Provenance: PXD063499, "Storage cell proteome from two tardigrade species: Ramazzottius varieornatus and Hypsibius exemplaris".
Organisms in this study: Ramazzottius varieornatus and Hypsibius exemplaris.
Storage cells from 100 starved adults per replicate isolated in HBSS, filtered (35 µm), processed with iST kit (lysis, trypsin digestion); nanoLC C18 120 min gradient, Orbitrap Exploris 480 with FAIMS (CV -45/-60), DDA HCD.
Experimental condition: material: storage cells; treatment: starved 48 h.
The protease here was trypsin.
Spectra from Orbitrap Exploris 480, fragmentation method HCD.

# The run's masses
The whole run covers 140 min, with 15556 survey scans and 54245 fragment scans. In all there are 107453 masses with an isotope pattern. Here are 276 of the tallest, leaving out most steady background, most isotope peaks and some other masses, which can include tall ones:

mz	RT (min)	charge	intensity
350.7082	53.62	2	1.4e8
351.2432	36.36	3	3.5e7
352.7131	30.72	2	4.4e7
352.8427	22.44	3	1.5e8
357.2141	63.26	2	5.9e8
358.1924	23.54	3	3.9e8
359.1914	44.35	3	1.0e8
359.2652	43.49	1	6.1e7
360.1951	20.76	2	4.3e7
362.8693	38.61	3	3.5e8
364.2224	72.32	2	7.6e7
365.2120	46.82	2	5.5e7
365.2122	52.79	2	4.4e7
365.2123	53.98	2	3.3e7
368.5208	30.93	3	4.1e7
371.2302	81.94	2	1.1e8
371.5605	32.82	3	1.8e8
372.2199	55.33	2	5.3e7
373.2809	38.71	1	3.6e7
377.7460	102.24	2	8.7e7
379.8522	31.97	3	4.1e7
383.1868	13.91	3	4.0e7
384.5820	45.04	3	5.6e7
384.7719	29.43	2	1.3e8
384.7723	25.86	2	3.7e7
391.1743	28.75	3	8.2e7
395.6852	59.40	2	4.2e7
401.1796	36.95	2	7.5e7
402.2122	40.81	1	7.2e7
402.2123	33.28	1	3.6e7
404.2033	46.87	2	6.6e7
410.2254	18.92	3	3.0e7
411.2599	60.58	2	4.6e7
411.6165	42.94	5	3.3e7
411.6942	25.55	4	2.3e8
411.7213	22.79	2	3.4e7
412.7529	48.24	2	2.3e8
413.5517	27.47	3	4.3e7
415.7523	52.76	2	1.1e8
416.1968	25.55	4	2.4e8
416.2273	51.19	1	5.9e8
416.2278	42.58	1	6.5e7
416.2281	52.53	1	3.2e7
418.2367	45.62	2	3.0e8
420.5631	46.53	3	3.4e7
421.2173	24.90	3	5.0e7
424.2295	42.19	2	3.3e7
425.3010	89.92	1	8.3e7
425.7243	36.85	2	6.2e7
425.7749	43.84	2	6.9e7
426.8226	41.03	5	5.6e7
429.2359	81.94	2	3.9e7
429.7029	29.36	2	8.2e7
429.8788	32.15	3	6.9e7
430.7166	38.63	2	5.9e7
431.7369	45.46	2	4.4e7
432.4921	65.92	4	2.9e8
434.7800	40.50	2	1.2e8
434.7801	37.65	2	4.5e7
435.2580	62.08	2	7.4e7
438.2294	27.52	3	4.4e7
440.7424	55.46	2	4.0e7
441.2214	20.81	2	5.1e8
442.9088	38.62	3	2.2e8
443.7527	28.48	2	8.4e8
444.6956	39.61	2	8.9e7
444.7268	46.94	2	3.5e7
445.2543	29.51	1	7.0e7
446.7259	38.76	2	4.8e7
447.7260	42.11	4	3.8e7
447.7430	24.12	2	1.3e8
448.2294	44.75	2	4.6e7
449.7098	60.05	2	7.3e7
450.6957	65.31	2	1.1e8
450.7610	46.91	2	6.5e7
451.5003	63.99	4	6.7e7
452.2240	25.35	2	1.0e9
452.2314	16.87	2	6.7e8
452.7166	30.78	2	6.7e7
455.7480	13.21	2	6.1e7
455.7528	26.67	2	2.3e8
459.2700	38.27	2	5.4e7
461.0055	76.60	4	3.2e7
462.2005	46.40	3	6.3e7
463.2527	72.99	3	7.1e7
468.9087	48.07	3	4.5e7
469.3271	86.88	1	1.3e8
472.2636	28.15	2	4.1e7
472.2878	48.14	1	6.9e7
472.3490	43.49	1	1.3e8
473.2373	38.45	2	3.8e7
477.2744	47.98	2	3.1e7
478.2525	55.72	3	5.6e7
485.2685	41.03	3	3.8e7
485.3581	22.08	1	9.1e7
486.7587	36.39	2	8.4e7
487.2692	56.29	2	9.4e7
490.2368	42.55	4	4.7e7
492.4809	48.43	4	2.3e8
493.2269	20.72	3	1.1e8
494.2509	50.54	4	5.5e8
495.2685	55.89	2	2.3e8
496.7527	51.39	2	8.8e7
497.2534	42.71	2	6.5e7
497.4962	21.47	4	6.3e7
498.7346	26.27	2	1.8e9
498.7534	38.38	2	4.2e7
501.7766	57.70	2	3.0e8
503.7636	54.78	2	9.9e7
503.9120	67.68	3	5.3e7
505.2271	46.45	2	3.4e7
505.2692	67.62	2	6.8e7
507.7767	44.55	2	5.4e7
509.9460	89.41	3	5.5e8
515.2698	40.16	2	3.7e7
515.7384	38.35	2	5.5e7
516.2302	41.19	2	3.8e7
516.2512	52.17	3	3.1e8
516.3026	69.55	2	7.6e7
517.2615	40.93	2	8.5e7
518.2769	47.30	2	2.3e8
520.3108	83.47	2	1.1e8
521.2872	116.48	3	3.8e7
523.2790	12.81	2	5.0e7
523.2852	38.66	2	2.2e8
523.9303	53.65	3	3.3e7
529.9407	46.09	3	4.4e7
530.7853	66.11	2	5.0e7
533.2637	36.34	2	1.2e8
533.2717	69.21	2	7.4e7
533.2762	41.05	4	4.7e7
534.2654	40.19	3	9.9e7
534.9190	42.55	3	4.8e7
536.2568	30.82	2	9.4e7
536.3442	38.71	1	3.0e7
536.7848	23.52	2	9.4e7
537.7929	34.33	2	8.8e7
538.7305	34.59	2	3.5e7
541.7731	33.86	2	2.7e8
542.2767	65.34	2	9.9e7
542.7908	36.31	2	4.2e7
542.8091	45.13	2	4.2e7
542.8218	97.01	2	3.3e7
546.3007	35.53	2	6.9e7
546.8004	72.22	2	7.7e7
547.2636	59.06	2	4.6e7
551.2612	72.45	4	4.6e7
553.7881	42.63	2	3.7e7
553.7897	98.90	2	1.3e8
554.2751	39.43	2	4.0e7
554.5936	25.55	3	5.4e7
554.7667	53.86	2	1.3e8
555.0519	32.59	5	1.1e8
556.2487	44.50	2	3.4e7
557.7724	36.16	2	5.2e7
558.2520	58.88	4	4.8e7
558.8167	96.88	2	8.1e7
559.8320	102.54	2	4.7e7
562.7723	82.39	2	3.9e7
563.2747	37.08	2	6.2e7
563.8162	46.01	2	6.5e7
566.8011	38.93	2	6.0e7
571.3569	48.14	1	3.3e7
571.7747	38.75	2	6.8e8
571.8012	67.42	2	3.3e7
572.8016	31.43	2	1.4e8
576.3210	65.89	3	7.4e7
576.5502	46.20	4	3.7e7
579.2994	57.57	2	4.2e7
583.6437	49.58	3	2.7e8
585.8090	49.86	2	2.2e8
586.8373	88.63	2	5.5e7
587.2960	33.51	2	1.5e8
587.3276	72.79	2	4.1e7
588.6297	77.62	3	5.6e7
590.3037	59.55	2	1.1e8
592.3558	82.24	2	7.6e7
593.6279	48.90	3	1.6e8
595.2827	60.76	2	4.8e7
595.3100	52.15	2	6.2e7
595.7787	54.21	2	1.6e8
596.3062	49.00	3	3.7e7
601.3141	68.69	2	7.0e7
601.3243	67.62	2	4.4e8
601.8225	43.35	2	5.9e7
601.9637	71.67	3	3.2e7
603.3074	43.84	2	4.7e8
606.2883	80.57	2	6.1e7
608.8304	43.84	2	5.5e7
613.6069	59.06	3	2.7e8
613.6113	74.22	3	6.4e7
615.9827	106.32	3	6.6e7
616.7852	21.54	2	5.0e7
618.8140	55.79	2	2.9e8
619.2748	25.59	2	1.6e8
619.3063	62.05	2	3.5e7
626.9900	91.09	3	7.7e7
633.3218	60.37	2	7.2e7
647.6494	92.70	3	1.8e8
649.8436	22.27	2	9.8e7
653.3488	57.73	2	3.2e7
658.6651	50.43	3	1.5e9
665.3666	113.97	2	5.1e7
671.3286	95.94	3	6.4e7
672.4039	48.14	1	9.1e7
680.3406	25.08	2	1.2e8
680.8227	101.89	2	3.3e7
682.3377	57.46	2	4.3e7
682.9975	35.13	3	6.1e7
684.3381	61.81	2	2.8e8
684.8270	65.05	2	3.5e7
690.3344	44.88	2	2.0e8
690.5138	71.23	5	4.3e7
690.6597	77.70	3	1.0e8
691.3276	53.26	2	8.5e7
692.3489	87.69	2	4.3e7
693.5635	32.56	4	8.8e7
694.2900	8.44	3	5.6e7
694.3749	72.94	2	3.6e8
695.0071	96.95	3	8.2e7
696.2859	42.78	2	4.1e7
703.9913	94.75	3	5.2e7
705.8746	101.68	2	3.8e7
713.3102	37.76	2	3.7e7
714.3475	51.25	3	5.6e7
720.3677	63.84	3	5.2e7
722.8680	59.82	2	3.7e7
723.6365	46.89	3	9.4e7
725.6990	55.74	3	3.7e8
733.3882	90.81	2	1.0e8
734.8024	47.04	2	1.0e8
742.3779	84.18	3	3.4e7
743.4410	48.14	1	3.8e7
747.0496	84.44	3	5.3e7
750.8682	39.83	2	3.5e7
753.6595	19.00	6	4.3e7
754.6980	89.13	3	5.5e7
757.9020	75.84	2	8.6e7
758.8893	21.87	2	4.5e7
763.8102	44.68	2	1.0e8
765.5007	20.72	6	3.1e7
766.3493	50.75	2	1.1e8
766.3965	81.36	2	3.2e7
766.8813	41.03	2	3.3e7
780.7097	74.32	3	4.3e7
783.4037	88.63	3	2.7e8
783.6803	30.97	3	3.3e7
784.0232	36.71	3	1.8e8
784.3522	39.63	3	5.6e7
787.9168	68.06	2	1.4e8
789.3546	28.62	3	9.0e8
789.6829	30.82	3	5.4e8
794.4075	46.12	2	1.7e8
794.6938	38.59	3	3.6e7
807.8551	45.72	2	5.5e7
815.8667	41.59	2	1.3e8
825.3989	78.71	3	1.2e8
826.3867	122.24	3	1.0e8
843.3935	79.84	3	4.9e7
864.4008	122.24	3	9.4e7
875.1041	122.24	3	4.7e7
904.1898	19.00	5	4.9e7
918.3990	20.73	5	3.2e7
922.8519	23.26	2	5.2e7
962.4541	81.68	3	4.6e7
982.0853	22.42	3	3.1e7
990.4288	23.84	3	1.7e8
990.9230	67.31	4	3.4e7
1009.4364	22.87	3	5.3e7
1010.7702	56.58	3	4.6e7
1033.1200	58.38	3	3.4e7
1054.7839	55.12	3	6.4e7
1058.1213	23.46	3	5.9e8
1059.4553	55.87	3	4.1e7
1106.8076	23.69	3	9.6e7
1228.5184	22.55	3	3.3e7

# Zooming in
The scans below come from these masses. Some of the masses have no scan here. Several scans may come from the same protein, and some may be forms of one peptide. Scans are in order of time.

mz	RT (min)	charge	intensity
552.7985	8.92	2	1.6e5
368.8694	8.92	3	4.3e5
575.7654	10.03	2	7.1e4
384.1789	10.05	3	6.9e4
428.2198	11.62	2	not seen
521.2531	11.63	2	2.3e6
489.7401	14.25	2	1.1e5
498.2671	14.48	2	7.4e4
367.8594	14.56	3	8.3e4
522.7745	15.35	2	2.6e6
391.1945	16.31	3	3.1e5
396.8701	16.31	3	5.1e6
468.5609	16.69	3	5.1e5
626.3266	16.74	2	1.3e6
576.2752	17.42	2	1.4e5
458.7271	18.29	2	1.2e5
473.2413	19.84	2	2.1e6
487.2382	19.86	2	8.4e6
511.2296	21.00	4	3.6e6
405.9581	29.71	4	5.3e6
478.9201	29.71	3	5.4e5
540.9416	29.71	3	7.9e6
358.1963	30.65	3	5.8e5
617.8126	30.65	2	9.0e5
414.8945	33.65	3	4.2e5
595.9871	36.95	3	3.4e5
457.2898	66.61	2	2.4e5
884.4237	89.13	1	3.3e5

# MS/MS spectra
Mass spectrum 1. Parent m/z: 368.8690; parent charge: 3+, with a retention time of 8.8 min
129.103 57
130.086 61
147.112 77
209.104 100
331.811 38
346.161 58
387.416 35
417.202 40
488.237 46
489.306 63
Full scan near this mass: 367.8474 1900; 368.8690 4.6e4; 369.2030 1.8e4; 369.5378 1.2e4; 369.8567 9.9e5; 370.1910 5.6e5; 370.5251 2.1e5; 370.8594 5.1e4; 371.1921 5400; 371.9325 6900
Peak identities: 147.112 -> y1 +K, 489.306 -> y5, 209.104 -> b2 +AH, 346.161 -> b3 +H, 417.202 -> b4 +A, 488.237 -> b5 +A, 129.103 -> y1-18, 130.086 -> y1-17
Rank 1: AHHAAQAASIK
Certainty: 99%

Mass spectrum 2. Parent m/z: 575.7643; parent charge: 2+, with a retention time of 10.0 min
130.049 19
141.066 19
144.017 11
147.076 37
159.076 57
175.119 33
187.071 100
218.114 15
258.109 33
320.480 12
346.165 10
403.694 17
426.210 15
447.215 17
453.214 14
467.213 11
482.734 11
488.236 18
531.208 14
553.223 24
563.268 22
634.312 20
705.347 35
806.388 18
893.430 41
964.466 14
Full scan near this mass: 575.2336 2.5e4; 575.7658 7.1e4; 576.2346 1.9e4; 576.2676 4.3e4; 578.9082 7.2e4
Peak identities: 147.076 -> y1 +Q, 218.114 -> y2 +A, 426.210 -> y4 +HA, 563.268 -> y5 +H, 634.312 -> y6 +A, 705.347 -> y7 +A, 806.388 -> y8 +T, 403.694 -> y8^2, 893.430 -> y9 +S, 447.215 -> y9^2, 964.466 -> y10 +A, 482.734 -> y10^2, 187.071 -> b2 +GE, 258.109 -> b3 +A, 467.213 -> b10^2, 130.049 -> y1-17, 159.076 -> a2, 346.165 -> int AHH
Rank 1: GEASTAAHHAAQ
Certainty: 99%

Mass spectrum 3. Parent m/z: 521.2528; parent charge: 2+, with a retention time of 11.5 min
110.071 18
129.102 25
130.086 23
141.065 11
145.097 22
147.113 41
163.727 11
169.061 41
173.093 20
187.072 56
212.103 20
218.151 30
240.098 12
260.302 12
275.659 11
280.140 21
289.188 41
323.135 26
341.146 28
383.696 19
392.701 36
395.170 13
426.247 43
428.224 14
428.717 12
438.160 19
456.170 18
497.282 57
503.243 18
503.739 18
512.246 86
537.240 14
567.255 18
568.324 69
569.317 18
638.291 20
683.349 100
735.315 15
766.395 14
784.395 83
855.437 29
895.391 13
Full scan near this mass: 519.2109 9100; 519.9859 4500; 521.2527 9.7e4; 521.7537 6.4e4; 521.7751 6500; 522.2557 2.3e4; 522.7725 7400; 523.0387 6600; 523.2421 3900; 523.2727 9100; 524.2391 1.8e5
Peak identities: 147.113 -> y1 +K, 218.151 -> y2 +A, 289.188 -> y3 +A, 426.247 -> y4 +H, 497.282 -> y5 +A, 568.324 -> y6 +A, 683.349 -> y7 +D, 784.395 -> y8 +T, 392.701 -> y8^2, 855.437 -> y9 +A, 428.224 -> y9^2, 187.072 -> b2 +EG, 895.391 -> b10, 129.102 -> y1-18, 130.086 -> y1-17, 766.395 -> y8-18, 383.696 -> y8-18^2, 169.061 -> b2-18, 240.098 -> b3-18, 341.146 -> b4-18, 456.170 -> b5-18, 735.315 -> b8-18, 512.246 -> p-18^2, 145.097 -> int AT-28, 173.093 -> int AT, 280.140 -> int AAH, 395.170 -> int DAAH, 110.071 -> immonium H
Rank 1: EGATDAAHAAK
Certainty: 99%

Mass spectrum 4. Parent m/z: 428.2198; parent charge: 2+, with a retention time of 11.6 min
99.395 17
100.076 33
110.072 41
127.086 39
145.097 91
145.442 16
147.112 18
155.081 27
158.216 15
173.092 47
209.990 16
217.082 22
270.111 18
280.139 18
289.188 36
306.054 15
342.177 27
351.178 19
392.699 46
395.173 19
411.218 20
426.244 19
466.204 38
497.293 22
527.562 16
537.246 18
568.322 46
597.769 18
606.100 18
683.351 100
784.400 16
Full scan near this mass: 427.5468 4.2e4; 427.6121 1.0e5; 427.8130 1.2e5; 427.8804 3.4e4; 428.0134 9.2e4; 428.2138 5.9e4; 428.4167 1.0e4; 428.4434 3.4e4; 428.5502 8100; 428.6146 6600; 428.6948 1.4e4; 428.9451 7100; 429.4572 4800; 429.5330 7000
Relative to scan 3, this peptide measures about 186.07 Da lighter. Recurring here: that scan's y1, y3, y4, y5, y6, y7, y8 and y8^2.
Peak identities: 147.112 -> y1 +K, 289.188 -> y3 +AA, 426.244 -> y4 +H, 497.293 -> y5 +A, 568.322 -> y6 +A, 683.351 -> y7 +D, 342.177 -> y7^2, 784.400 -> y8 +T, 392.699 -> y8^2, 173.092 -> b2 +AT, 155.081 -> b2-18, 270.111 -> b3-18, 145.097 -> a2, 217.082 -> int TD, 280.139 -> int AAH, 351.178 -> int AAHA, 110.072 -> immonium H
Rank 1: ATDAAHAAK
Certainty: 99%

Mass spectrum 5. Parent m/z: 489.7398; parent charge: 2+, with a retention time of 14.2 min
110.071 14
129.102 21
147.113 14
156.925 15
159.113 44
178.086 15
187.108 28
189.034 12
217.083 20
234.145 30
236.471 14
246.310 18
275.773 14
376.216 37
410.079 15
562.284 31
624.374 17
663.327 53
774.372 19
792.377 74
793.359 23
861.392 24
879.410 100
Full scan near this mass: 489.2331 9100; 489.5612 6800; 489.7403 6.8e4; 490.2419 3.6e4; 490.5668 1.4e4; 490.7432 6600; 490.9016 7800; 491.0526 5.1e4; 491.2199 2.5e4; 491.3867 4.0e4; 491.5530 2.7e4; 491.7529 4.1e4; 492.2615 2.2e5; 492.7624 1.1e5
Peak identities: 147.113 -> y1 +K, 234.145 -> y2 +S, 376.216 -> y4 +AA, 562.284 -> y6 +AD, 663.327 -> y7 +T, 792.377 -> y8 +E, 879.410 -> y9 +S, 187.108 -> b2 +VS, 129.102 -> y1-18, 774.372 -> y8-18, 861.392 -> y9-18, 159.113 -> a2, 217.083 -> int SE
Rank 1: VSETADAASK
Certainty: 99%

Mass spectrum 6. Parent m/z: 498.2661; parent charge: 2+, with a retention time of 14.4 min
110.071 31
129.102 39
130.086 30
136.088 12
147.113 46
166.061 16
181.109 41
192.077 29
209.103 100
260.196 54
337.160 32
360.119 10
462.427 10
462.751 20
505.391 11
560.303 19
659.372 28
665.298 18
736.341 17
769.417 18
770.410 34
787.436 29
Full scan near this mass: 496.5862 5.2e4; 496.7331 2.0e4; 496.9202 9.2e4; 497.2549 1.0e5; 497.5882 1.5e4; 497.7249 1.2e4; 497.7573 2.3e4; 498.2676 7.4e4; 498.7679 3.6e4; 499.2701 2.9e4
Peak identities: 147.113 -> y1 +K, 260.196 -> y2 +I, 560.303 -> y5 +GQD, 659.372 -> y6 +V, 787.436 -> y7 +Q, 462.751 -> y8^2 +H, 209.103 -> b2 +AH, 337.160 -> b3 +Q, 736.341 -> b7, 129.102 -> y1-18, 130.086 -> y1-17, 769.417 -> y7-18, 770.410 -> y7-17, 181.109 -> a2, 110.071 -> immonium H
Rank 1: AHQVGQDIK
Certainty: 99%

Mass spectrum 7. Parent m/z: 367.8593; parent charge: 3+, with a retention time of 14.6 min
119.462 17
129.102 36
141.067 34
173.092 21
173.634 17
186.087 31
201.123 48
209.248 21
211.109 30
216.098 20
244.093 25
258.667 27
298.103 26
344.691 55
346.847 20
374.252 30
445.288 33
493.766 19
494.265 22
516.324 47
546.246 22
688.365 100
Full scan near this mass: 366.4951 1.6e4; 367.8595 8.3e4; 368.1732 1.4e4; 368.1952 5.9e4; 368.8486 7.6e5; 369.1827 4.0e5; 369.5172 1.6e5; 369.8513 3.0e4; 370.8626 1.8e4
Peak identities: 374.252 -> y3 +ARK, 445.288 -> y4 +A, 516.324 -> y5 +A, 258.667 -> y5^2, 688.365 -> y7 +GD, 344.691 -> y7^2, 186.087 -> b2 +AN, 129.102 -> y1-18, 298.103 -> b3-17, 216.098 -> int NE-28, 244.093 -> int NE
Rank 1: ANEVGDAAARK
Certainty: 95%

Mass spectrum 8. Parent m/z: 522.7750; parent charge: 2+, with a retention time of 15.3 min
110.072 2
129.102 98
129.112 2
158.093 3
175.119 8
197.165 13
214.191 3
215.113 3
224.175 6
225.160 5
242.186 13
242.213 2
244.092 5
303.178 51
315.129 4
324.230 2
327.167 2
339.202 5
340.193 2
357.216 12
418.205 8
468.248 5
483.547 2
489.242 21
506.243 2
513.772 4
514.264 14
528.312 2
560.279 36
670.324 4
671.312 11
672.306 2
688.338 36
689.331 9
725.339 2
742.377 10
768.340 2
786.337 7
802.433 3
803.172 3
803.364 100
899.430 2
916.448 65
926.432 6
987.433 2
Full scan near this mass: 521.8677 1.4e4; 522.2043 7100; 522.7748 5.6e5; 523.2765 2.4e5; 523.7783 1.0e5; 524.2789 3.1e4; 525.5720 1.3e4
Peak identities: 175.119 -> y1 +R, 303.178 -> y3 +AG, 418.205 -> y4 +D, 489.242 -> y5 +A, 560.279 -> y6 +A, 688.338 -> y7 +Q, 803.364 -> y8 +D, 916.448 -> y9 +L, 242.186 -> b2 +KL, 357.216 -> b3 +D, 742.377 -> b7, 158.093 -> y1-17, 215.113 -> y2-17, 670.324 -> y7-18, 671.312 -> y7-17, 786.337 -> y8-17, 899.430 -> y9-17, 224.175 -> b2-18, 225.160 -> b2-17, 339.202 -> b3-18, 468.248 -> b4-17, 214.191 -> a2, 513.772 -> p-18^2, 514.264 -> p-17^2, 244.092 -> int DQ, 315.129 -> int DQA, 129.112 -> immonium R
Rank 1: KLDQAADAGR
Certainty: 99%

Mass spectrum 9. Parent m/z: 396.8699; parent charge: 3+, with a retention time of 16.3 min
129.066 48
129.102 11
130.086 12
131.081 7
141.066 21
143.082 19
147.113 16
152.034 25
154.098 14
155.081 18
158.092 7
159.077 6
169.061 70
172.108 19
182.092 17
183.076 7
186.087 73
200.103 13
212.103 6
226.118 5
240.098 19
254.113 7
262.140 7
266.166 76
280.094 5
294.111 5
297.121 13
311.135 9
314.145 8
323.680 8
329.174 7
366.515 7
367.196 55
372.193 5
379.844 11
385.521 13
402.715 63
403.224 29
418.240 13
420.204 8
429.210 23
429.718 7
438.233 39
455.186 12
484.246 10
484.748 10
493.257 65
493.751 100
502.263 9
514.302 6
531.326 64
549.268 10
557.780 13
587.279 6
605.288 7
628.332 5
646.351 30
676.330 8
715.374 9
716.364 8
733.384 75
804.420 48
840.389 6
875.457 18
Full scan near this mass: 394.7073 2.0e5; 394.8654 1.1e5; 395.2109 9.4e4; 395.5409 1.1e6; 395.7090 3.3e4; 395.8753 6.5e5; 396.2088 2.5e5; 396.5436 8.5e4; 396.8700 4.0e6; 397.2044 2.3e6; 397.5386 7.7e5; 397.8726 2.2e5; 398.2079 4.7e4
Peak identities: 147.113 -> y1 +K, 262.140 -> y2 +D, 418.240 -> y3 +R, 531.326 -> y4 +L, 266.166 -> y4^2, 646.351 -> y5 +D, 323.680 -> y5^2, 733.384 -> y6 +S, 367.196 -> y6^2, 804.420 -> y7 +A, 402.715 -> y7^2, 875.457 -> y8 +A, 438.233 -> y8^2, 502.263 -> y9^2 +Q, 186.087 -> b2 +GQ, 314.145 -> b3 +Q, 129.102 -> y1-18, 130.086 -> y1-17, 514.302 -> y4-17, 715.374 -> y6-18, 716.364 -> y6-17, 429.718 -> y8-17^2, 493.257 -> y9-18^2, 493.751 -> y9-17^2, 557.780 -> y10-17^2, 169.061 -> b2-17, 297.121 -> b3-17, 158.092 -> a2, 131.081 -> int AS-28, 141.066 -> int AS-18, 143.082 -> int AA, 159.077 -> int AS, 172.108 -> int QA-28, 200.103 -> int QA
Rank 1: GQQAASDLRDK
Certainty: 99%

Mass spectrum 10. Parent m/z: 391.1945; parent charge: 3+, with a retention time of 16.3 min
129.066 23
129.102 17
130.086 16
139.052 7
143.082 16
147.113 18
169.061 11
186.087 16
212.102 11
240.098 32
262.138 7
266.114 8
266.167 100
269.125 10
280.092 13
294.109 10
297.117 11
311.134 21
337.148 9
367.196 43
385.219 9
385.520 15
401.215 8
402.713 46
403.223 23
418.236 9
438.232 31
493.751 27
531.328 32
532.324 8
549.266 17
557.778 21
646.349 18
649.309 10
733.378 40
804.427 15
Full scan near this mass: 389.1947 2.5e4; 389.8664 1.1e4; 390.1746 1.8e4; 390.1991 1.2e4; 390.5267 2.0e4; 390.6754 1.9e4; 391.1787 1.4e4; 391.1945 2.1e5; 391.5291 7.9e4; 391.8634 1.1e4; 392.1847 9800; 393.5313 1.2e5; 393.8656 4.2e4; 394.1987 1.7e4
Against scan 9, the neutral mass is about 17.03 Da lighter. Shared peaks include scan 9's y4, y4^2, y5, y6, y6^2, y7, y7^2 and y8^2. Shifted by that mass, divided by the ion's charge: scan 9's b3 to 297.117, y9^2 to 493.751.
Peak identities: 147.113 -> y1 +K, 262.138 -> y2 +D, 418.236 -> y3 +R, 531.328 -> y4 +L, 266.167 -> y4^2, 646.349 -> y5 +D, 733.378 -> y6 +S, 367.196 -> y6^2, 804.427 -> y7 +A, 402.713 -> y7^2, 438.232 -> y8^2 +A, 493.751 -> y9^2 +Q[-17.0265], 557.778 -> y10^2 +Q, 186.087 -> b2 +GQ, 297.117 -> b3 +Q[-17.0265], 129.102 -> y1-18, 130.086 -> y1-17, 401.215 -> y3-17, 549.266 -> y10-17^2, 169.061 -> b2-17, 280.092 -> b3-17, 269.125 -> a3, 385.520 -> p-17^3, 143.082 -> int AA, 212.102 -> int QQ[-17.0265]-28, 240.098 -> int QQ[-17.0265], 311.134 -> int QQ[-17.0265]A, 385.219 -> int DLR
Rank 1: GQQ[-17.0265]AASDLRDK
Certainty: 90%

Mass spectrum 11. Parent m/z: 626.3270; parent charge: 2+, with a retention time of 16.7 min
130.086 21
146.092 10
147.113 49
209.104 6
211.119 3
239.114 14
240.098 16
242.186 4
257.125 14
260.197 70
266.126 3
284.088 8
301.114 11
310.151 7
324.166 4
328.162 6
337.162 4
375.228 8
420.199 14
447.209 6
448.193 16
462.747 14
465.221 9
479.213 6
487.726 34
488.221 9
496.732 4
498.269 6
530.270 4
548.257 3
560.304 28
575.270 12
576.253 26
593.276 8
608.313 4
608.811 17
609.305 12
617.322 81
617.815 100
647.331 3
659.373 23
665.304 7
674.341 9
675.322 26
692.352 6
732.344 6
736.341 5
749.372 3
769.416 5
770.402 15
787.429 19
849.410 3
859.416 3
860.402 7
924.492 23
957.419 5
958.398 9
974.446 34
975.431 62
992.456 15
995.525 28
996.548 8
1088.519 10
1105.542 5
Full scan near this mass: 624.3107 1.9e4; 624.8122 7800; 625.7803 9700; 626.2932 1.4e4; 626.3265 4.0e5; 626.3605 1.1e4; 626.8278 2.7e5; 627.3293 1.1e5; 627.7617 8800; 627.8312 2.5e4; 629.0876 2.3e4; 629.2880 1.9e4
Against scan 6, this peptide measures about 256.12 Da heavier. Shared peaks include scan 6's y1, y2, y5, y6, y7 and y8^2. Moved by the same mass: scan 6's b2 to 465.221 (b4 here), b3 to 593.276 (b5 here), b7 to 992.456 (b9 here).
Peak identities: 147.113 -> y1 +K, 260.197 -> y2 +I, 375.228 -> y3 +D, 560.304 -> y5 +GQ, 659.373 -> y6 +V, 787.429 -> y7 +Q, 924.492 -> y8 +H, 462.747 -> y8^2, 995.525 -> y9 +A, 498.269 -> y9^2, 257.125 -> b2 +QQ, 328.162 -> b3 +A, 465.221 -> b4 +H, 593.276 -> b5 +Q, 692.352 -> b6 +V, 749.372 -> b7 +G, 992.456 -> b9 +QD, 496.732 -> b9^2, 1105.542 -> b10 +I, 130.086 -> y1-17, 242.186 -> y2-18, 769.416 -> y7-18, 770.402 -> y7-17, 239.114 -> b2-18, 240.098 -> b2-17, 310.151 -> b3-18, 447.209 -> b4-18, 448.193 -> b4-17, 575.270 -> b5-18, 576.253 -> b5-17, 674.341 -> b6-18, 675.322 -> b6-17, 732.344 -> b7-17, 859.416 -> b8-18, 860.402 -> b8-17, 974.446 -> b9-18, 975.431 -> b9-17, 487.726 -> b9-18^2, 488.221 -> b9-17^2, 1088.519 -> b10-17, 617.322 -> p-18^2, 617.815 -> p-17^2, 209.104 -> int AH, 266.126 -> int HQ, 301.114 -> int GQD, 337.162 -> int QAH
Rank 1: QQAHQVGQDIK
Certainty: 99%

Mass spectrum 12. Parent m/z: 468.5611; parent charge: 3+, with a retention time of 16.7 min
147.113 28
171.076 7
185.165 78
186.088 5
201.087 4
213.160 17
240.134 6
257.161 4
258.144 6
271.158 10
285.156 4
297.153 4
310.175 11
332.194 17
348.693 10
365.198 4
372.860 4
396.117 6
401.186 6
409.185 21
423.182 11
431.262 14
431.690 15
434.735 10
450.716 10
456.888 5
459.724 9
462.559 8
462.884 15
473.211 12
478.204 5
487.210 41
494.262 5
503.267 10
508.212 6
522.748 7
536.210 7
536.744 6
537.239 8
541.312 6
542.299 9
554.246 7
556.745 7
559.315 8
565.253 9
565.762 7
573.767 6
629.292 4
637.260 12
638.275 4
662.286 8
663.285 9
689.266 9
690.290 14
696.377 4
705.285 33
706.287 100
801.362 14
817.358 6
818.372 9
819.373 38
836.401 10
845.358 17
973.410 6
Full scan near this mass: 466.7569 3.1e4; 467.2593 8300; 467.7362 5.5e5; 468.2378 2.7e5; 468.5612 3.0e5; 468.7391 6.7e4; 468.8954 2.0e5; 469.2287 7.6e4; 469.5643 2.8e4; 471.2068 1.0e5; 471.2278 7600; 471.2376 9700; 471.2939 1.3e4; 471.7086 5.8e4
Peak identities: 147.113 -> y1 +K, 332.194 -> y3 +GQ, 431.262 -> y4 +V, 559.315 -> y5 +Q, 696.377 -> y6 +H, 348.693 -> y6^2, 434.735 -> y8^2 +TA, 503.267 -> y9^2 +H, 536.210 -> b5, 637.260 -> b6 +T, 845.358 -> b8 +AH, 423.182 -> b8^2, 973.410 -> b9 +Q, 487.210 -> b9^2, 536.744 -> b10^2 +V, 565.253 -> b11^2 +G, 629.292 -> b12^2 +Q, 257.161 -> y2-18, 258.144 -> y2-17, 542.299 -> y5-17, 494.262 -> y9-18^2, 690.290 -> b7-18, 478.204 -> b9-18^2, 556.745 -> b11-17^2, 171.076 -> a2, 508.212 -> a5, 817.358 -> a8, 462.559 -> p-18^3, 462.884 -> p-17^3, 285.156 -> int QVG
Rank 1: [-17.0265]-QSAEHTAHQVGQK
Certainty: 99%

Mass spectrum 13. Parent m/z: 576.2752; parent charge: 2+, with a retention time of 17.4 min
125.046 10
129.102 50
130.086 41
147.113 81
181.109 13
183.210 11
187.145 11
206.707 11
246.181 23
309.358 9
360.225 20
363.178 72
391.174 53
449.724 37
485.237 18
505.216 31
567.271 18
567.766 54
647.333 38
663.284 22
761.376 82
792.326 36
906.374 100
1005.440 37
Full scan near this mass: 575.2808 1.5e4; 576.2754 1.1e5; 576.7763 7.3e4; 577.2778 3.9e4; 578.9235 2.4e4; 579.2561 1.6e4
Peak identities: 147.113 -> y1 +K, 246.181 -> y2 +V, 360.225 -> y3 +N, 647.333 -> y6 +ASE, 761.376 -> y7 +N, 449.724 -> y8^2 +H, 485.237 -> y9^2 +A, 391.174 -> b4, 505.216 -> b5 +N, 663.284 -> b7 +AS, 792.326 -> b8 +E, 906.374 -> b9 +N, 1005.440 -> b10 +V, 129.102 -> y1-18, 130.086 -> y1-17, 363.178 -> a4, 567.271 -> p-18^2, 567.766 -> p-17^2
Rank 1: [-17.0265]-QAAHNASENVK
Certainty: 99%

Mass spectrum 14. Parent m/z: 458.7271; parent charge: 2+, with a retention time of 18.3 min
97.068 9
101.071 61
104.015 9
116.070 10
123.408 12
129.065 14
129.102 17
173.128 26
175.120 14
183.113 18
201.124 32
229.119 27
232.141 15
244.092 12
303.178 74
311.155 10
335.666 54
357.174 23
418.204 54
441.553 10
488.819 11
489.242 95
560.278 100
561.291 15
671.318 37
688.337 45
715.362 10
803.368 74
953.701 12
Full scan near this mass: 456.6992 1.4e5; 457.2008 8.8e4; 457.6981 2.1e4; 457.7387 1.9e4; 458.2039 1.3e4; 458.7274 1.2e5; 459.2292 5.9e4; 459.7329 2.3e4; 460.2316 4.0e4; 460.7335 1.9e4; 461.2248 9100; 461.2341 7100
Compared with scan 8, this peptide measures about 128.10 Da lighter. The peaks in common include that scan's y1, y3, y4, y5, y6, y7 and y8. Shifted by that mass: that scan's b3 to 229.119 (b2 here).
Peak identities: 175.120 -> y1 +R, 232.141 -> y2 +G, 303.178 -> y3 +A, 418.204 -> y4 +D, 489.242 -> y5 +A, 560.278 -> y6 +A, 688.337 -> y7 +Q, 803.368 -> y8 +D, 229.119 -> b2 +LD, 357.174 -> b3 +Q, 671.318 -> y7-17, 335.666 -> y7-18^2, 201.124 -> a2, 129.065 -> int AG, 244.092 -> int DQ, 101.071 -> immonium Q
Rank 1: LDQAADAGR
Certainty: 99%

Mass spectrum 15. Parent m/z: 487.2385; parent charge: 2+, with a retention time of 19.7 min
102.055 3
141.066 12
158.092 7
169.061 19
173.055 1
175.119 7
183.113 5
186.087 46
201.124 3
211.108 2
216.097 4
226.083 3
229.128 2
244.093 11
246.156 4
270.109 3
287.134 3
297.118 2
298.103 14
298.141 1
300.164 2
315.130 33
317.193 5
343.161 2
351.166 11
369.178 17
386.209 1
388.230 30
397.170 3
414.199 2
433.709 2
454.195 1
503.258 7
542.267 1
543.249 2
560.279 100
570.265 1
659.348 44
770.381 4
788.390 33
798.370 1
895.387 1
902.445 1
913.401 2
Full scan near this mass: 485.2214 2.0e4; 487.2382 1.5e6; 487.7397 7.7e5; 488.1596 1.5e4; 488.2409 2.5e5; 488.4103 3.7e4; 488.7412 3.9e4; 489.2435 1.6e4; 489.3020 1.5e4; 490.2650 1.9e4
Compared with scan 7, the neutral mass is about 128.09 Da lighter. Recurring here: scan 7's b2. Moved by the same mass: scan 7's y3 to 246.156 (y2 here), y4 to 317.193 (y3 here), y5 to 388.230 (y4 here), y7 to 560.279 (y6 here).
Peak identities: 175.119 -> y1 +R, 246.156 -> y2 +A, 317.193 -> y3 +A, 388.230 -> y4 +A, 503.258 -> y5 +D, 560.279 -> y6 +G, 659.348 -> y7 +V, 788.390 -> y8 +E, 186.087 -> b2 +AN, 315.130 -> b3 +E, 414.199 -> b4 +V, 229.128 -> y2-17, 300.164 -> y3-17, 542.267 -> y6-18, 543.249 -> y6-17, 770.381 -> y8-18, 169.061 -> b2-17, 297.118 -> b3-18, 298.103 -> b3-17, 397.170 -> b4-17, 454.195 -> b5-17, 158.092 -> a2, 287.134 -> a3, 173.055 -> int GD, 216.097 -> int NE-28, 226.083 -> int NE-18, 244.093 -> int NE, 343.161 -> int NEV, 102.055 -> immonium E
Rank 1: ANEVGDAAAR
Certainty: 99%

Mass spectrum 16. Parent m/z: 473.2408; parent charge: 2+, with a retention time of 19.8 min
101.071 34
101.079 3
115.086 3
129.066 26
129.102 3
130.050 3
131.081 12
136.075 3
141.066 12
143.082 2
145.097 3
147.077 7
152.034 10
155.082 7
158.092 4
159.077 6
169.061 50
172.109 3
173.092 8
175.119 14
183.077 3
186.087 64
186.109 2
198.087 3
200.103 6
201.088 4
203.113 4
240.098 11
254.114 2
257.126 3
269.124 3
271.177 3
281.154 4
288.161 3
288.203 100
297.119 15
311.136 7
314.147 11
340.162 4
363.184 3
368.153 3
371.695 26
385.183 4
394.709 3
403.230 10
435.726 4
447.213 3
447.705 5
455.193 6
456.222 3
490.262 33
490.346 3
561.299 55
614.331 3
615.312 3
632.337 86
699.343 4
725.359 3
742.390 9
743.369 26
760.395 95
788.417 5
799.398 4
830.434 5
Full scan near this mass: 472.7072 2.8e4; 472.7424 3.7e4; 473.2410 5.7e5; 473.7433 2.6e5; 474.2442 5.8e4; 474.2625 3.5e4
Relative to scan 9, the neutral mass is about 243.12 Da lighter. Shared peaks include that scan's b2 and b3. Moved by the same mass: that scan's y3 to 175.119 (y1 here), y4 to 288.203 (y2 here), y5 to 403.230 (y3 here), y6 to 490.262 (y4 here), y7 to 561.299 (y5 here).
Peak identities: 175.119 -> y1 +R, 288.203 -> y2 +L, 403.230 -> y3 +D, 490.262 -> y4 +S, 561.299 -> y5 +A, 281.154 -> y5^2, 632.337 -> y6 +A, 760.395 -> y7 +Q, 186.087 -> b2 +GQ, 314.147 -> b3 +Q, 385.183 -> b4 +A, 456.222 -> b5 +A, 271.177 -> y2-17, 614.331 -> y6-18, 615.312 -> y6-17, 742.390 -> y7-18, 743.369 -> y7-17, 371.695 -> y7-18^2, 435.726 -> y8-18^2, 169.061 -> b2-17, 297.119 -> b3-17, 368.153 -> b4-17, 158.092 -> a2, 115.086 -> int AA-28, 131.081 -> int AS-28, 141.066 -> int AS-18, 143.082 -> int AA, 159.077 -> int AS, 172.109 -> int QA-28, 200.103 -> int QA, 257.126 -> int QQ, 101.071 -> immonium Q
Rank 1: GQQAASDLR
Certainty: 99%

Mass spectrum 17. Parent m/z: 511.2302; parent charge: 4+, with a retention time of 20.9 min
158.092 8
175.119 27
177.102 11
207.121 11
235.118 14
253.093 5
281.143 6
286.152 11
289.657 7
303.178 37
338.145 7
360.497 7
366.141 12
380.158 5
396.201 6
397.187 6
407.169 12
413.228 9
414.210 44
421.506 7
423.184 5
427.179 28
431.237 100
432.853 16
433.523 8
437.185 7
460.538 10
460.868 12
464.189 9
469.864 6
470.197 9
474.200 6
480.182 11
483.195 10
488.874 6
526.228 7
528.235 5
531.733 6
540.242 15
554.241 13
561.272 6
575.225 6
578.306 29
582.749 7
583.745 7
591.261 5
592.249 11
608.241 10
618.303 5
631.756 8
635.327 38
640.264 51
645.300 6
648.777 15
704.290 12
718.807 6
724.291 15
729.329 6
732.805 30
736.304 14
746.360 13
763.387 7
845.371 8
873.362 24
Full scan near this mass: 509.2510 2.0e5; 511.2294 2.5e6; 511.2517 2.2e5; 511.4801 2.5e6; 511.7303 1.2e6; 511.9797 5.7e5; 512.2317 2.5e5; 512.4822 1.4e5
Peak identities: 175.119 -> y1 +R, 303.178 -> y2 +Q, 431.237 -> y3 +Q, 578.306 -> y4 +F, 289.657 -> y4^2, 635.327 -> y5 +G, 763.387 -> y6 +Q, 366.141 -> b3 +[+42.0106]-ADH, 480.182 -> b4 +N, 608.241 -> b5 +Q, 736.304 -> b6 +Q, 873.362 -> b7 +H, 437.185 -> b7^2, 554.241 -> b9^2 +PH, 582.749 -> b10^2 +G, 640.264 -> b11^2 +D, 427.179 -> b11^3, 704.290 -> b12^2 +Q, 469.864 -> b12^3, 732.805 -> b13^2 +G, 488.874 -> b13^3, 158.092 -> y1-17, 286.152 -> y2-17, 413.228 -> y3-18, 414.210 -> y3-17, 281.143 -> y4-17^2, 618.303 -> y5-17, 746.360 -> y6-17, 528.235 -> y9-17^2, 645.300 -> y11-17^2, 631.756 -> b11-17^2, 724.291 -> b13-17^2, 338.145 -> a3, 845.371 -> a7, 235.118 -> int HP, 253.093 -> int DH, 407.169 -> int PHGD, 592.249 -> int PHGDQG, 470.197 -> b12^3 13C
Rank 1: [+42.0106]-ADHNQQHPHGDQGFQQR
Certainty: 99%

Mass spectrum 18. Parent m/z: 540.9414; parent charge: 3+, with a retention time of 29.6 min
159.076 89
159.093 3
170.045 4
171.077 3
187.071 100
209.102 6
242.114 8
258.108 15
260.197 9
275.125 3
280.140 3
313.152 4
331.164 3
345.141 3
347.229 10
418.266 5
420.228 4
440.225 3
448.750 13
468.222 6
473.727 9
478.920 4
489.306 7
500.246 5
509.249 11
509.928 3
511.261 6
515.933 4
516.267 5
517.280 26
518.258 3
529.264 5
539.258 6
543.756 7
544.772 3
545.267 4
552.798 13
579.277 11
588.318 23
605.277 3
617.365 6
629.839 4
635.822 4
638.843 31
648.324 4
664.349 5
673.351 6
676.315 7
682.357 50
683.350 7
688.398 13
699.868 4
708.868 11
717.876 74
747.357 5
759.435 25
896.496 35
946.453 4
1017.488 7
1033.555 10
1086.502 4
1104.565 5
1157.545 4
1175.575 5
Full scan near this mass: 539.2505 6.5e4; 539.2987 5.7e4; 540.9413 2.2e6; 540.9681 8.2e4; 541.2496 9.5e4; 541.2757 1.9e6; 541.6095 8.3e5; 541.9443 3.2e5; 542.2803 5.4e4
Against scan 2, the neutral mass is about 470.29 Da heavier. The peaks in common include that scan's b2 and b3. Moved by the same mass, divided by the ion's charge: scan 2's y1 to 617.365 (y6 here), y2 to 688.398 (y7 here), y4 to 896.496 (y9 here), y5 to 1033.555 (y10 here), y8^2 to 638.843 (y13^2 here).
Peak identities: 260.197 -> y2 +IK, 347.229 -> y3 +S, 418.266 -> y4 +A, 489.306 -> y5 +A, 617.365 -> y6 +Q, 688.398 -> y7 +A, 759.435 -> y8 +A, 896.496 -> y9 +H, 448.750 -> y9^2, 1033.555 -> y10 +H, 517.280 -> y10^2, 552.798 -> y11^2 +A, 588.318 -> y12^2 +A, 638.843 -> y13^2 +T, 682.357 -> y14^2 +S, 717.876 -> y15^2 +A, 478.920 -> y15^3, 187.071 -> b2 +GE, 258.108 -> b3 +A, 345.141 -> b4 +S, 629.839 -> y13-18^2, 673.351 -> y14-18^2, 708.868 -> y15-18^2, 159.076 -> a2, 209.102 -> int AH, 275.125 -> int HH, 280.140 -> int AAH, 331.164 -> int ASTA
Rank 1: GEASTAAHHAAQAASIK
Certainty: 99%

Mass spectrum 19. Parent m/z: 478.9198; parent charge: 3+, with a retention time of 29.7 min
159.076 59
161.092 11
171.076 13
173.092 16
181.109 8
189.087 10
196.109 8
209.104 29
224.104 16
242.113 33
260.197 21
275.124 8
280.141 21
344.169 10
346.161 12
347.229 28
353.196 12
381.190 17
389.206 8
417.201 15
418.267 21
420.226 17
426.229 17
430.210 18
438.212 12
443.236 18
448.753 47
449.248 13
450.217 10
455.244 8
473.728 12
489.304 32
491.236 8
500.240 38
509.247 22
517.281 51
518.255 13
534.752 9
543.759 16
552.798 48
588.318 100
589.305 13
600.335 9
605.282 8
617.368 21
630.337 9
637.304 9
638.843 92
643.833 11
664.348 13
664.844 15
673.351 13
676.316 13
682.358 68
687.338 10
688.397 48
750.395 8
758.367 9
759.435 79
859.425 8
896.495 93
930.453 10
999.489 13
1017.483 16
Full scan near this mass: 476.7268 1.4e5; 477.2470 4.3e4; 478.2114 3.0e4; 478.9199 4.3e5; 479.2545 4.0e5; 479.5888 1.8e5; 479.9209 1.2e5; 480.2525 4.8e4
Relative to scan 18, the neutral mass is about 186.06 Da lighter. The two peak together, so the shorter may have broken off the longer in the ion source. The peaks in common include scan 18's y8, y9, y9^2, y10^2, y11^2, y12^2, y13^2 and y14^2. Moved by the same mass: scan 18's b4 to 159.076 (b2 here).
Peak identities: 260.197 -> y2 +IK, 347.229 -> y3 +S, 418.267 -> y4 +A, 489.304 -> y5 +A, 617.368 -> y6 +Q, 688.397 -> y7 +A, 759.435 -> y8 +A, 896.495 -> y9 +H, 448.753 -> y9^2, 517.281 -> y10^2 +H, 552.798 -> y11^2 +A, 588.318 -> y12^2 +A, 638.843 -> y13^2 +T, 426.229 -> y13^3, 682.358 -> y14^2 +S, 455.244 -> y14^3, 159.076 -> b2 +AS, 676.316 -> b7, 473.728 -> b10^2 +AAQ, 1017.483 -> b11 +A, 509.247 -> b11^2, 600.335 -> y6-17, 673.351 -> y14-18^2, 242.113 -> b3-18, 500.240 -> b11-18^2, 161.092 -> int ST-28, 171.076 -> int ST-18, 173.092 -> int TA, 181.109 -> int AH-28, 189.087 -> int ST, 209.104 -> int AH, 275.124 -> int HH, 280.141 -> int AAH, 346.161 -> int AHH, 381.190 -> int TAAH, 417.201 -> int AAHH
Rank 1: ASTAAHHAAQAASIK
Certainty: 99%

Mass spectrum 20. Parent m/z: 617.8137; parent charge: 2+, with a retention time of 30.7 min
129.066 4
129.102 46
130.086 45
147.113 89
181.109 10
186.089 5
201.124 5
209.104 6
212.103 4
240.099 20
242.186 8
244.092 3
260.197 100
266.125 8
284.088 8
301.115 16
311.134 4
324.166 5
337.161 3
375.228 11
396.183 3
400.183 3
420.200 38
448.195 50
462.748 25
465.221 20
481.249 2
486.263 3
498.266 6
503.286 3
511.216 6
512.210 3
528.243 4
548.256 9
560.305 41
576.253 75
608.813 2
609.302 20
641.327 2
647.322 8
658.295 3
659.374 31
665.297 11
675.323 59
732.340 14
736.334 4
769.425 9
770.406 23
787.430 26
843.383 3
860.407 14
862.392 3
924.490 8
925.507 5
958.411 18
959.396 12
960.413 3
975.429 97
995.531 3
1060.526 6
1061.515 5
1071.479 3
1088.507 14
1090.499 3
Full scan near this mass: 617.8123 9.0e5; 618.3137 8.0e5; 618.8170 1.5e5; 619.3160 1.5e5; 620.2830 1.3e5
Against scan 11, the neutral mass is about 17.03 Da lighter. The peaks in common include that scan's y3, y5, y6, y7, y8, y8^2, y9 and y9^2. Moved by the same mass: scan 11's b2 to 240.099, b3 to 311.134, b4 to 448.195, b5 to 576.253, b6 to 675.323.
Peak identities: 147.113 -> y1 +K, 260.197 -> y2 +I, 375.228 -> y3 +D, 503.286 -> y4 +Q, 560.305 -> y5 +G, 659.374 -> y6 +V, 787.430 -> y7 +Q, 924.490 -> y8 +H, 462.748 -> y8^2, 995.531 -> y9 +A, 498.266 -> y9^2, 240.099 -> b2 +[-17.0265]-QQ, 311.134 -> b3 +A, 448.195 -> b4 +H, 576.253 -> b5 +Q, 675.323 -> b6 +V, 732.340 -> b7 +G, 860.407 -> b8 +Q, 975.429 -> b9 +D, 1088.507 -> b10 +I, 129.102 -> y1-18, 130.086 -> y1-17, 242.186 -> y2-18, 486.263 -> y4-17, 769.425 -> y7-18, 770.406 -> y7-17, 658.295 -> b6-17, 843.383 -> b8-17, 958.411 -> b9-17, 1071.479 -> b10-17, 212.103 -> a2, 420.200 -> a4, 548.256 -> a5, 647.322 -> a6, 608.813 -> p-18^2, 609.302 -> p-17^2, 181.109 -> int AH-28, 186.089 -> int GQ, 209.104 -> int AH, 244.092 -> int QD, 266.125 -> int HQ, 301.115 -> int GQD, 337.161 -> int QAH, 400.183 -> int VGQD, 465.221 -> int QAHQ
Rank 1: [-17.0265]-QQAHQVGQDIK
Certainty: 99%

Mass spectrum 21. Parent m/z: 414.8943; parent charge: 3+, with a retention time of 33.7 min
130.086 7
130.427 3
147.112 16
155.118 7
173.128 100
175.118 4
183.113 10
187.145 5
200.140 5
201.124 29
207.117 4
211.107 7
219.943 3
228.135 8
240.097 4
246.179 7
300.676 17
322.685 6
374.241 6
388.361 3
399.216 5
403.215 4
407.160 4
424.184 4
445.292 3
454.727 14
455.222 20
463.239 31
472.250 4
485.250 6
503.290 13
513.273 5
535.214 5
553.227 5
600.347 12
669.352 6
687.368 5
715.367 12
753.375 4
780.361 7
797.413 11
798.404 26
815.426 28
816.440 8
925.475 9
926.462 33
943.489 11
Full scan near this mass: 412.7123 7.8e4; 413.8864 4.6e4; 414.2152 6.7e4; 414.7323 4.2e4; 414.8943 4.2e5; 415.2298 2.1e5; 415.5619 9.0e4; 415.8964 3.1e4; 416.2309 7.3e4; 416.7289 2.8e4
Peak identities: 147.112 -> y1 +K, 246.179 -> y2 +V, 374.241 -> y3 +Q, 503.290 -> y4 +E, 687.368 -> y6 +T[-18.0106]T, 815.426 -> y7 +Q, 943.489 -> y8 +Q, 472.250 -> y8^2, 201.124 -> b2 +VT, 130.086 -> y1-17, 669.352 -> y6-18, 797.413 -> y7-18, 798.404 -> y7-17, 399.216 -> y7-18^2, 925.475 -> y8-18, 926.462 -> y8-17, 463.239 -> y8-18^2, 513.273 -> y9-17^2, 183.113 -> b2-18, 173.128 -> a2, 200.140 -> int VQ-28, 228.135 -> int VQ
Rank 1: VTVQQT[-18.0106]TEQVK
Certainty: 45%
Alternatives: VTVQQTT[-18.0106]EQVK 45%
The fragments leave the site open.

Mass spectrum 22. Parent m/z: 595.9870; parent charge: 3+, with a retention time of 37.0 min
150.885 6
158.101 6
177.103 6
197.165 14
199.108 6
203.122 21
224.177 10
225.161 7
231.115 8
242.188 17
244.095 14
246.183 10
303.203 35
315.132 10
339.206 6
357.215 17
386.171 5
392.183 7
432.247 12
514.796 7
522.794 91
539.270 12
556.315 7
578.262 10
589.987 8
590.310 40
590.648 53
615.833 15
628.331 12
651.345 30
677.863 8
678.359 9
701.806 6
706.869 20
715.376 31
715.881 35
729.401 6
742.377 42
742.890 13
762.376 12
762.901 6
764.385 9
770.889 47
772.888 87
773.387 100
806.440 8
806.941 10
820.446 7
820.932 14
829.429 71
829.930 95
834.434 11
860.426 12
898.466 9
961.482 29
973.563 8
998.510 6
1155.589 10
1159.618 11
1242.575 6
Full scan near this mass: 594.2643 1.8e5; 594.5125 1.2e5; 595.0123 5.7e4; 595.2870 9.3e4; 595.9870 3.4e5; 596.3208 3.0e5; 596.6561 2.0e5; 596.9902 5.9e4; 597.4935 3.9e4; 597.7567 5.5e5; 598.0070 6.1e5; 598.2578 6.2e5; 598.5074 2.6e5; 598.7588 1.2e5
Compared with scan 8, this peptide measures about 741.40 Da heavier. Recurring here: scan 8's b2, b3 and b7. Shifted by that mass: that scan's y4 to 1159.618 (y11 here).
Peak identities: 246.183 -> y2 +VK, 303.203 -> y3 +G, 432.247 -> y4 +E, 522.794 -> y10^2, 1159.618 -> y11 +D, 615.833 -> y12^2 +A, 651.345 -> y13^2 +A, 715.376 -> y14^2 +Q, 772.888 -> y15^2 +D, 829.429 -> y16^2 +L, 242.188 -> b2 +KL, 357.215 -> b3 +D, 556.315 -> b5 +QA, 742.377 -> b7 +AD, 628.331 -> b12^2, 677.863 -> b13^2 +V, 770.889 -> b15^2 +EG, 706.869 -> y14-17^2, 764.385 -> y15-17^2, 224.177 -> b2-18, 225.161 -> b2-17, 339.206 -> b3-18, 762.376 -> b15-17^2, 589.987 -> p-18^3, 590.310 -> p-17^3, 244.095 -> int DQ, 315.132 -> int DQA, 386.171 -> int DQAA, 590.648 -> p-17^3 13C, 678.359 -> b13^2 13C, 715.881 -> y14^2 13C, 773.387 -> y15^2 13C, 829.930 -> y16^2 13C
Rank 1: KLDQAADAGRQTVEGVK
Certainty: 99%

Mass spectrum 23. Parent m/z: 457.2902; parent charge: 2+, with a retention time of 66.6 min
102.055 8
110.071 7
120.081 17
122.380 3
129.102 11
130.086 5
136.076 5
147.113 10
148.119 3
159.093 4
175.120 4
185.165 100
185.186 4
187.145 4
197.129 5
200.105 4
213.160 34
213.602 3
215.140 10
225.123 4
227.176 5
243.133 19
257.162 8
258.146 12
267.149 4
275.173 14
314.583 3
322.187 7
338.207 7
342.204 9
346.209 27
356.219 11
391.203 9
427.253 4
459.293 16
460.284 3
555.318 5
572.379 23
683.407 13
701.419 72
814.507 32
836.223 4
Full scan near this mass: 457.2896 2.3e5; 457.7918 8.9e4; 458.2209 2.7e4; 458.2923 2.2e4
Peak identities: 147.113 -> y1 +K, 275.173 -> y2 +Q, 346.209 -> y3 +A, 459.293 -> y4 +L, 572.379 -> y5 +L, 701.419 -> y6 +E, 814.507 -> y7 +L, 213.160 -> b2 +VL, 342.204 -> b3 +E, 129.102 -> y1-18, 130.086 -> y1-17, 257.162 -> y2-18, 258.146 -> y2-17, 683.407 -> y6-18, 185.165 -> a2, 200.105 -> int AQ, 215.140 -> int LE-28, 225.123 -> int LE-18, 227.176 -> int LL, 243.133 -> int LE, 338.207 -> int LEL-18, 356.219 -> int LEL, 427.253 -> int ELLA, 102.055 -> immonium E
Rank 1: VLELLAQK
Certainty: 99%

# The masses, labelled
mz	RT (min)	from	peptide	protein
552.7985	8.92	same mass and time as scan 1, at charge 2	AHHAAQAASIK	LEA5 (A0A1D1W653)
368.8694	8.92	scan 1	AHHAAQAASIK	LEA5 (A0A1D1W653)
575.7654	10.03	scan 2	GEASTAAHHAAQ	LEA5 (A0A1D1W653)
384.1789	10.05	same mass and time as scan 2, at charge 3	GEASTAAHHAAQ	LEA5 (A0A1D1W653)
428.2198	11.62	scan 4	ATDAAHAAK	LEA5 (A0A1D1W653)
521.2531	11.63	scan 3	EGATDAAHAAK	LEA5 (A0A1D1W653)
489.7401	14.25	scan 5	VSETADAASK	LEA5 (A0A1D1W653)
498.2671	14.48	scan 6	AHQVGQDIK	LEA5 (A0A1D1W653)
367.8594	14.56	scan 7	ANEVGDAAARK	LEA5 (A0A1D1W653)
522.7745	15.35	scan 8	KLDQAADAGR	LEA5 (A0A1D1W653)
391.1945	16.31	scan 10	GQQ[-17.0265]AASDLRDK	LEA5 (A0A1D1W653)
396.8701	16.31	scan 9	GQQAASDLRDK	LEA5 (A0A1D1W653)
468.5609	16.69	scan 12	[-17.0265]-QSAEHTAHQVGQK	LEA5 (A0A1D1W653)
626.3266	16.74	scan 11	QQAHQVGQDIK	LEA5 (A0A1D1W653)
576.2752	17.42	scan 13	[-17.0265]-QAAHNASENVK	LEA5 (A0A1D1W653)
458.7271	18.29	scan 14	LDQAADAGR	LEA5 (A0A1D1W653)
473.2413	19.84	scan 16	GQQAASDLR	LEA5 (A0A1D1W653)
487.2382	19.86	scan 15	ANEVGDAAAR	LEA5 (A0A1D1W653)
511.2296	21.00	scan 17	[+42.0106]-ADHNQQHPHGDQGFQQR	LEA5 (A0A1D1W653)
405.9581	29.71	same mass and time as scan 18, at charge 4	GEASTAAHHAAQAASIK	LEA5 (A0A1D1W653)
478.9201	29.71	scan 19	ASTAAHHAAQAASIK	LEA5 (A0A1D1W653)
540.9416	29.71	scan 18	GEASTAAHHAAQAASIK	LEA5 (A0A1D1W653)
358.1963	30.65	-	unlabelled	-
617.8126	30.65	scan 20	[-17.0265]-QQAHQVGQDIK	LEA5 (A0A1D1W653)
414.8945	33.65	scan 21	VTVQQT[-18.0106]TEQVK (site uncertain)	LEA5 (A0A1D1W653)
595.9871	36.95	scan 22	KLDQAADAGRQTVEGVK	LEA5 (A0A1D1W653)
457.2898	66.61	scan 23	VLELLAQK	phenylalanine--tRNA ligase (A0A1D1UVM8)
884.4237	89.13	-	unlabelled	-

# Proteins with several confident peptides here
- Scans 1, 2, 3, 4, 5, 6, 7, 8, 9, 10, 11, 12, 13, 14, 15, 16, 17, 18, 19, 20, 21 and 22: 20 peptides of LEA5 (RvY_18026-1, A0A1D1W653). These scans cover residues 2-18, 70-124, 132-144, 183-193, 214-223, 232-242 and 252-273 of its 657 residues.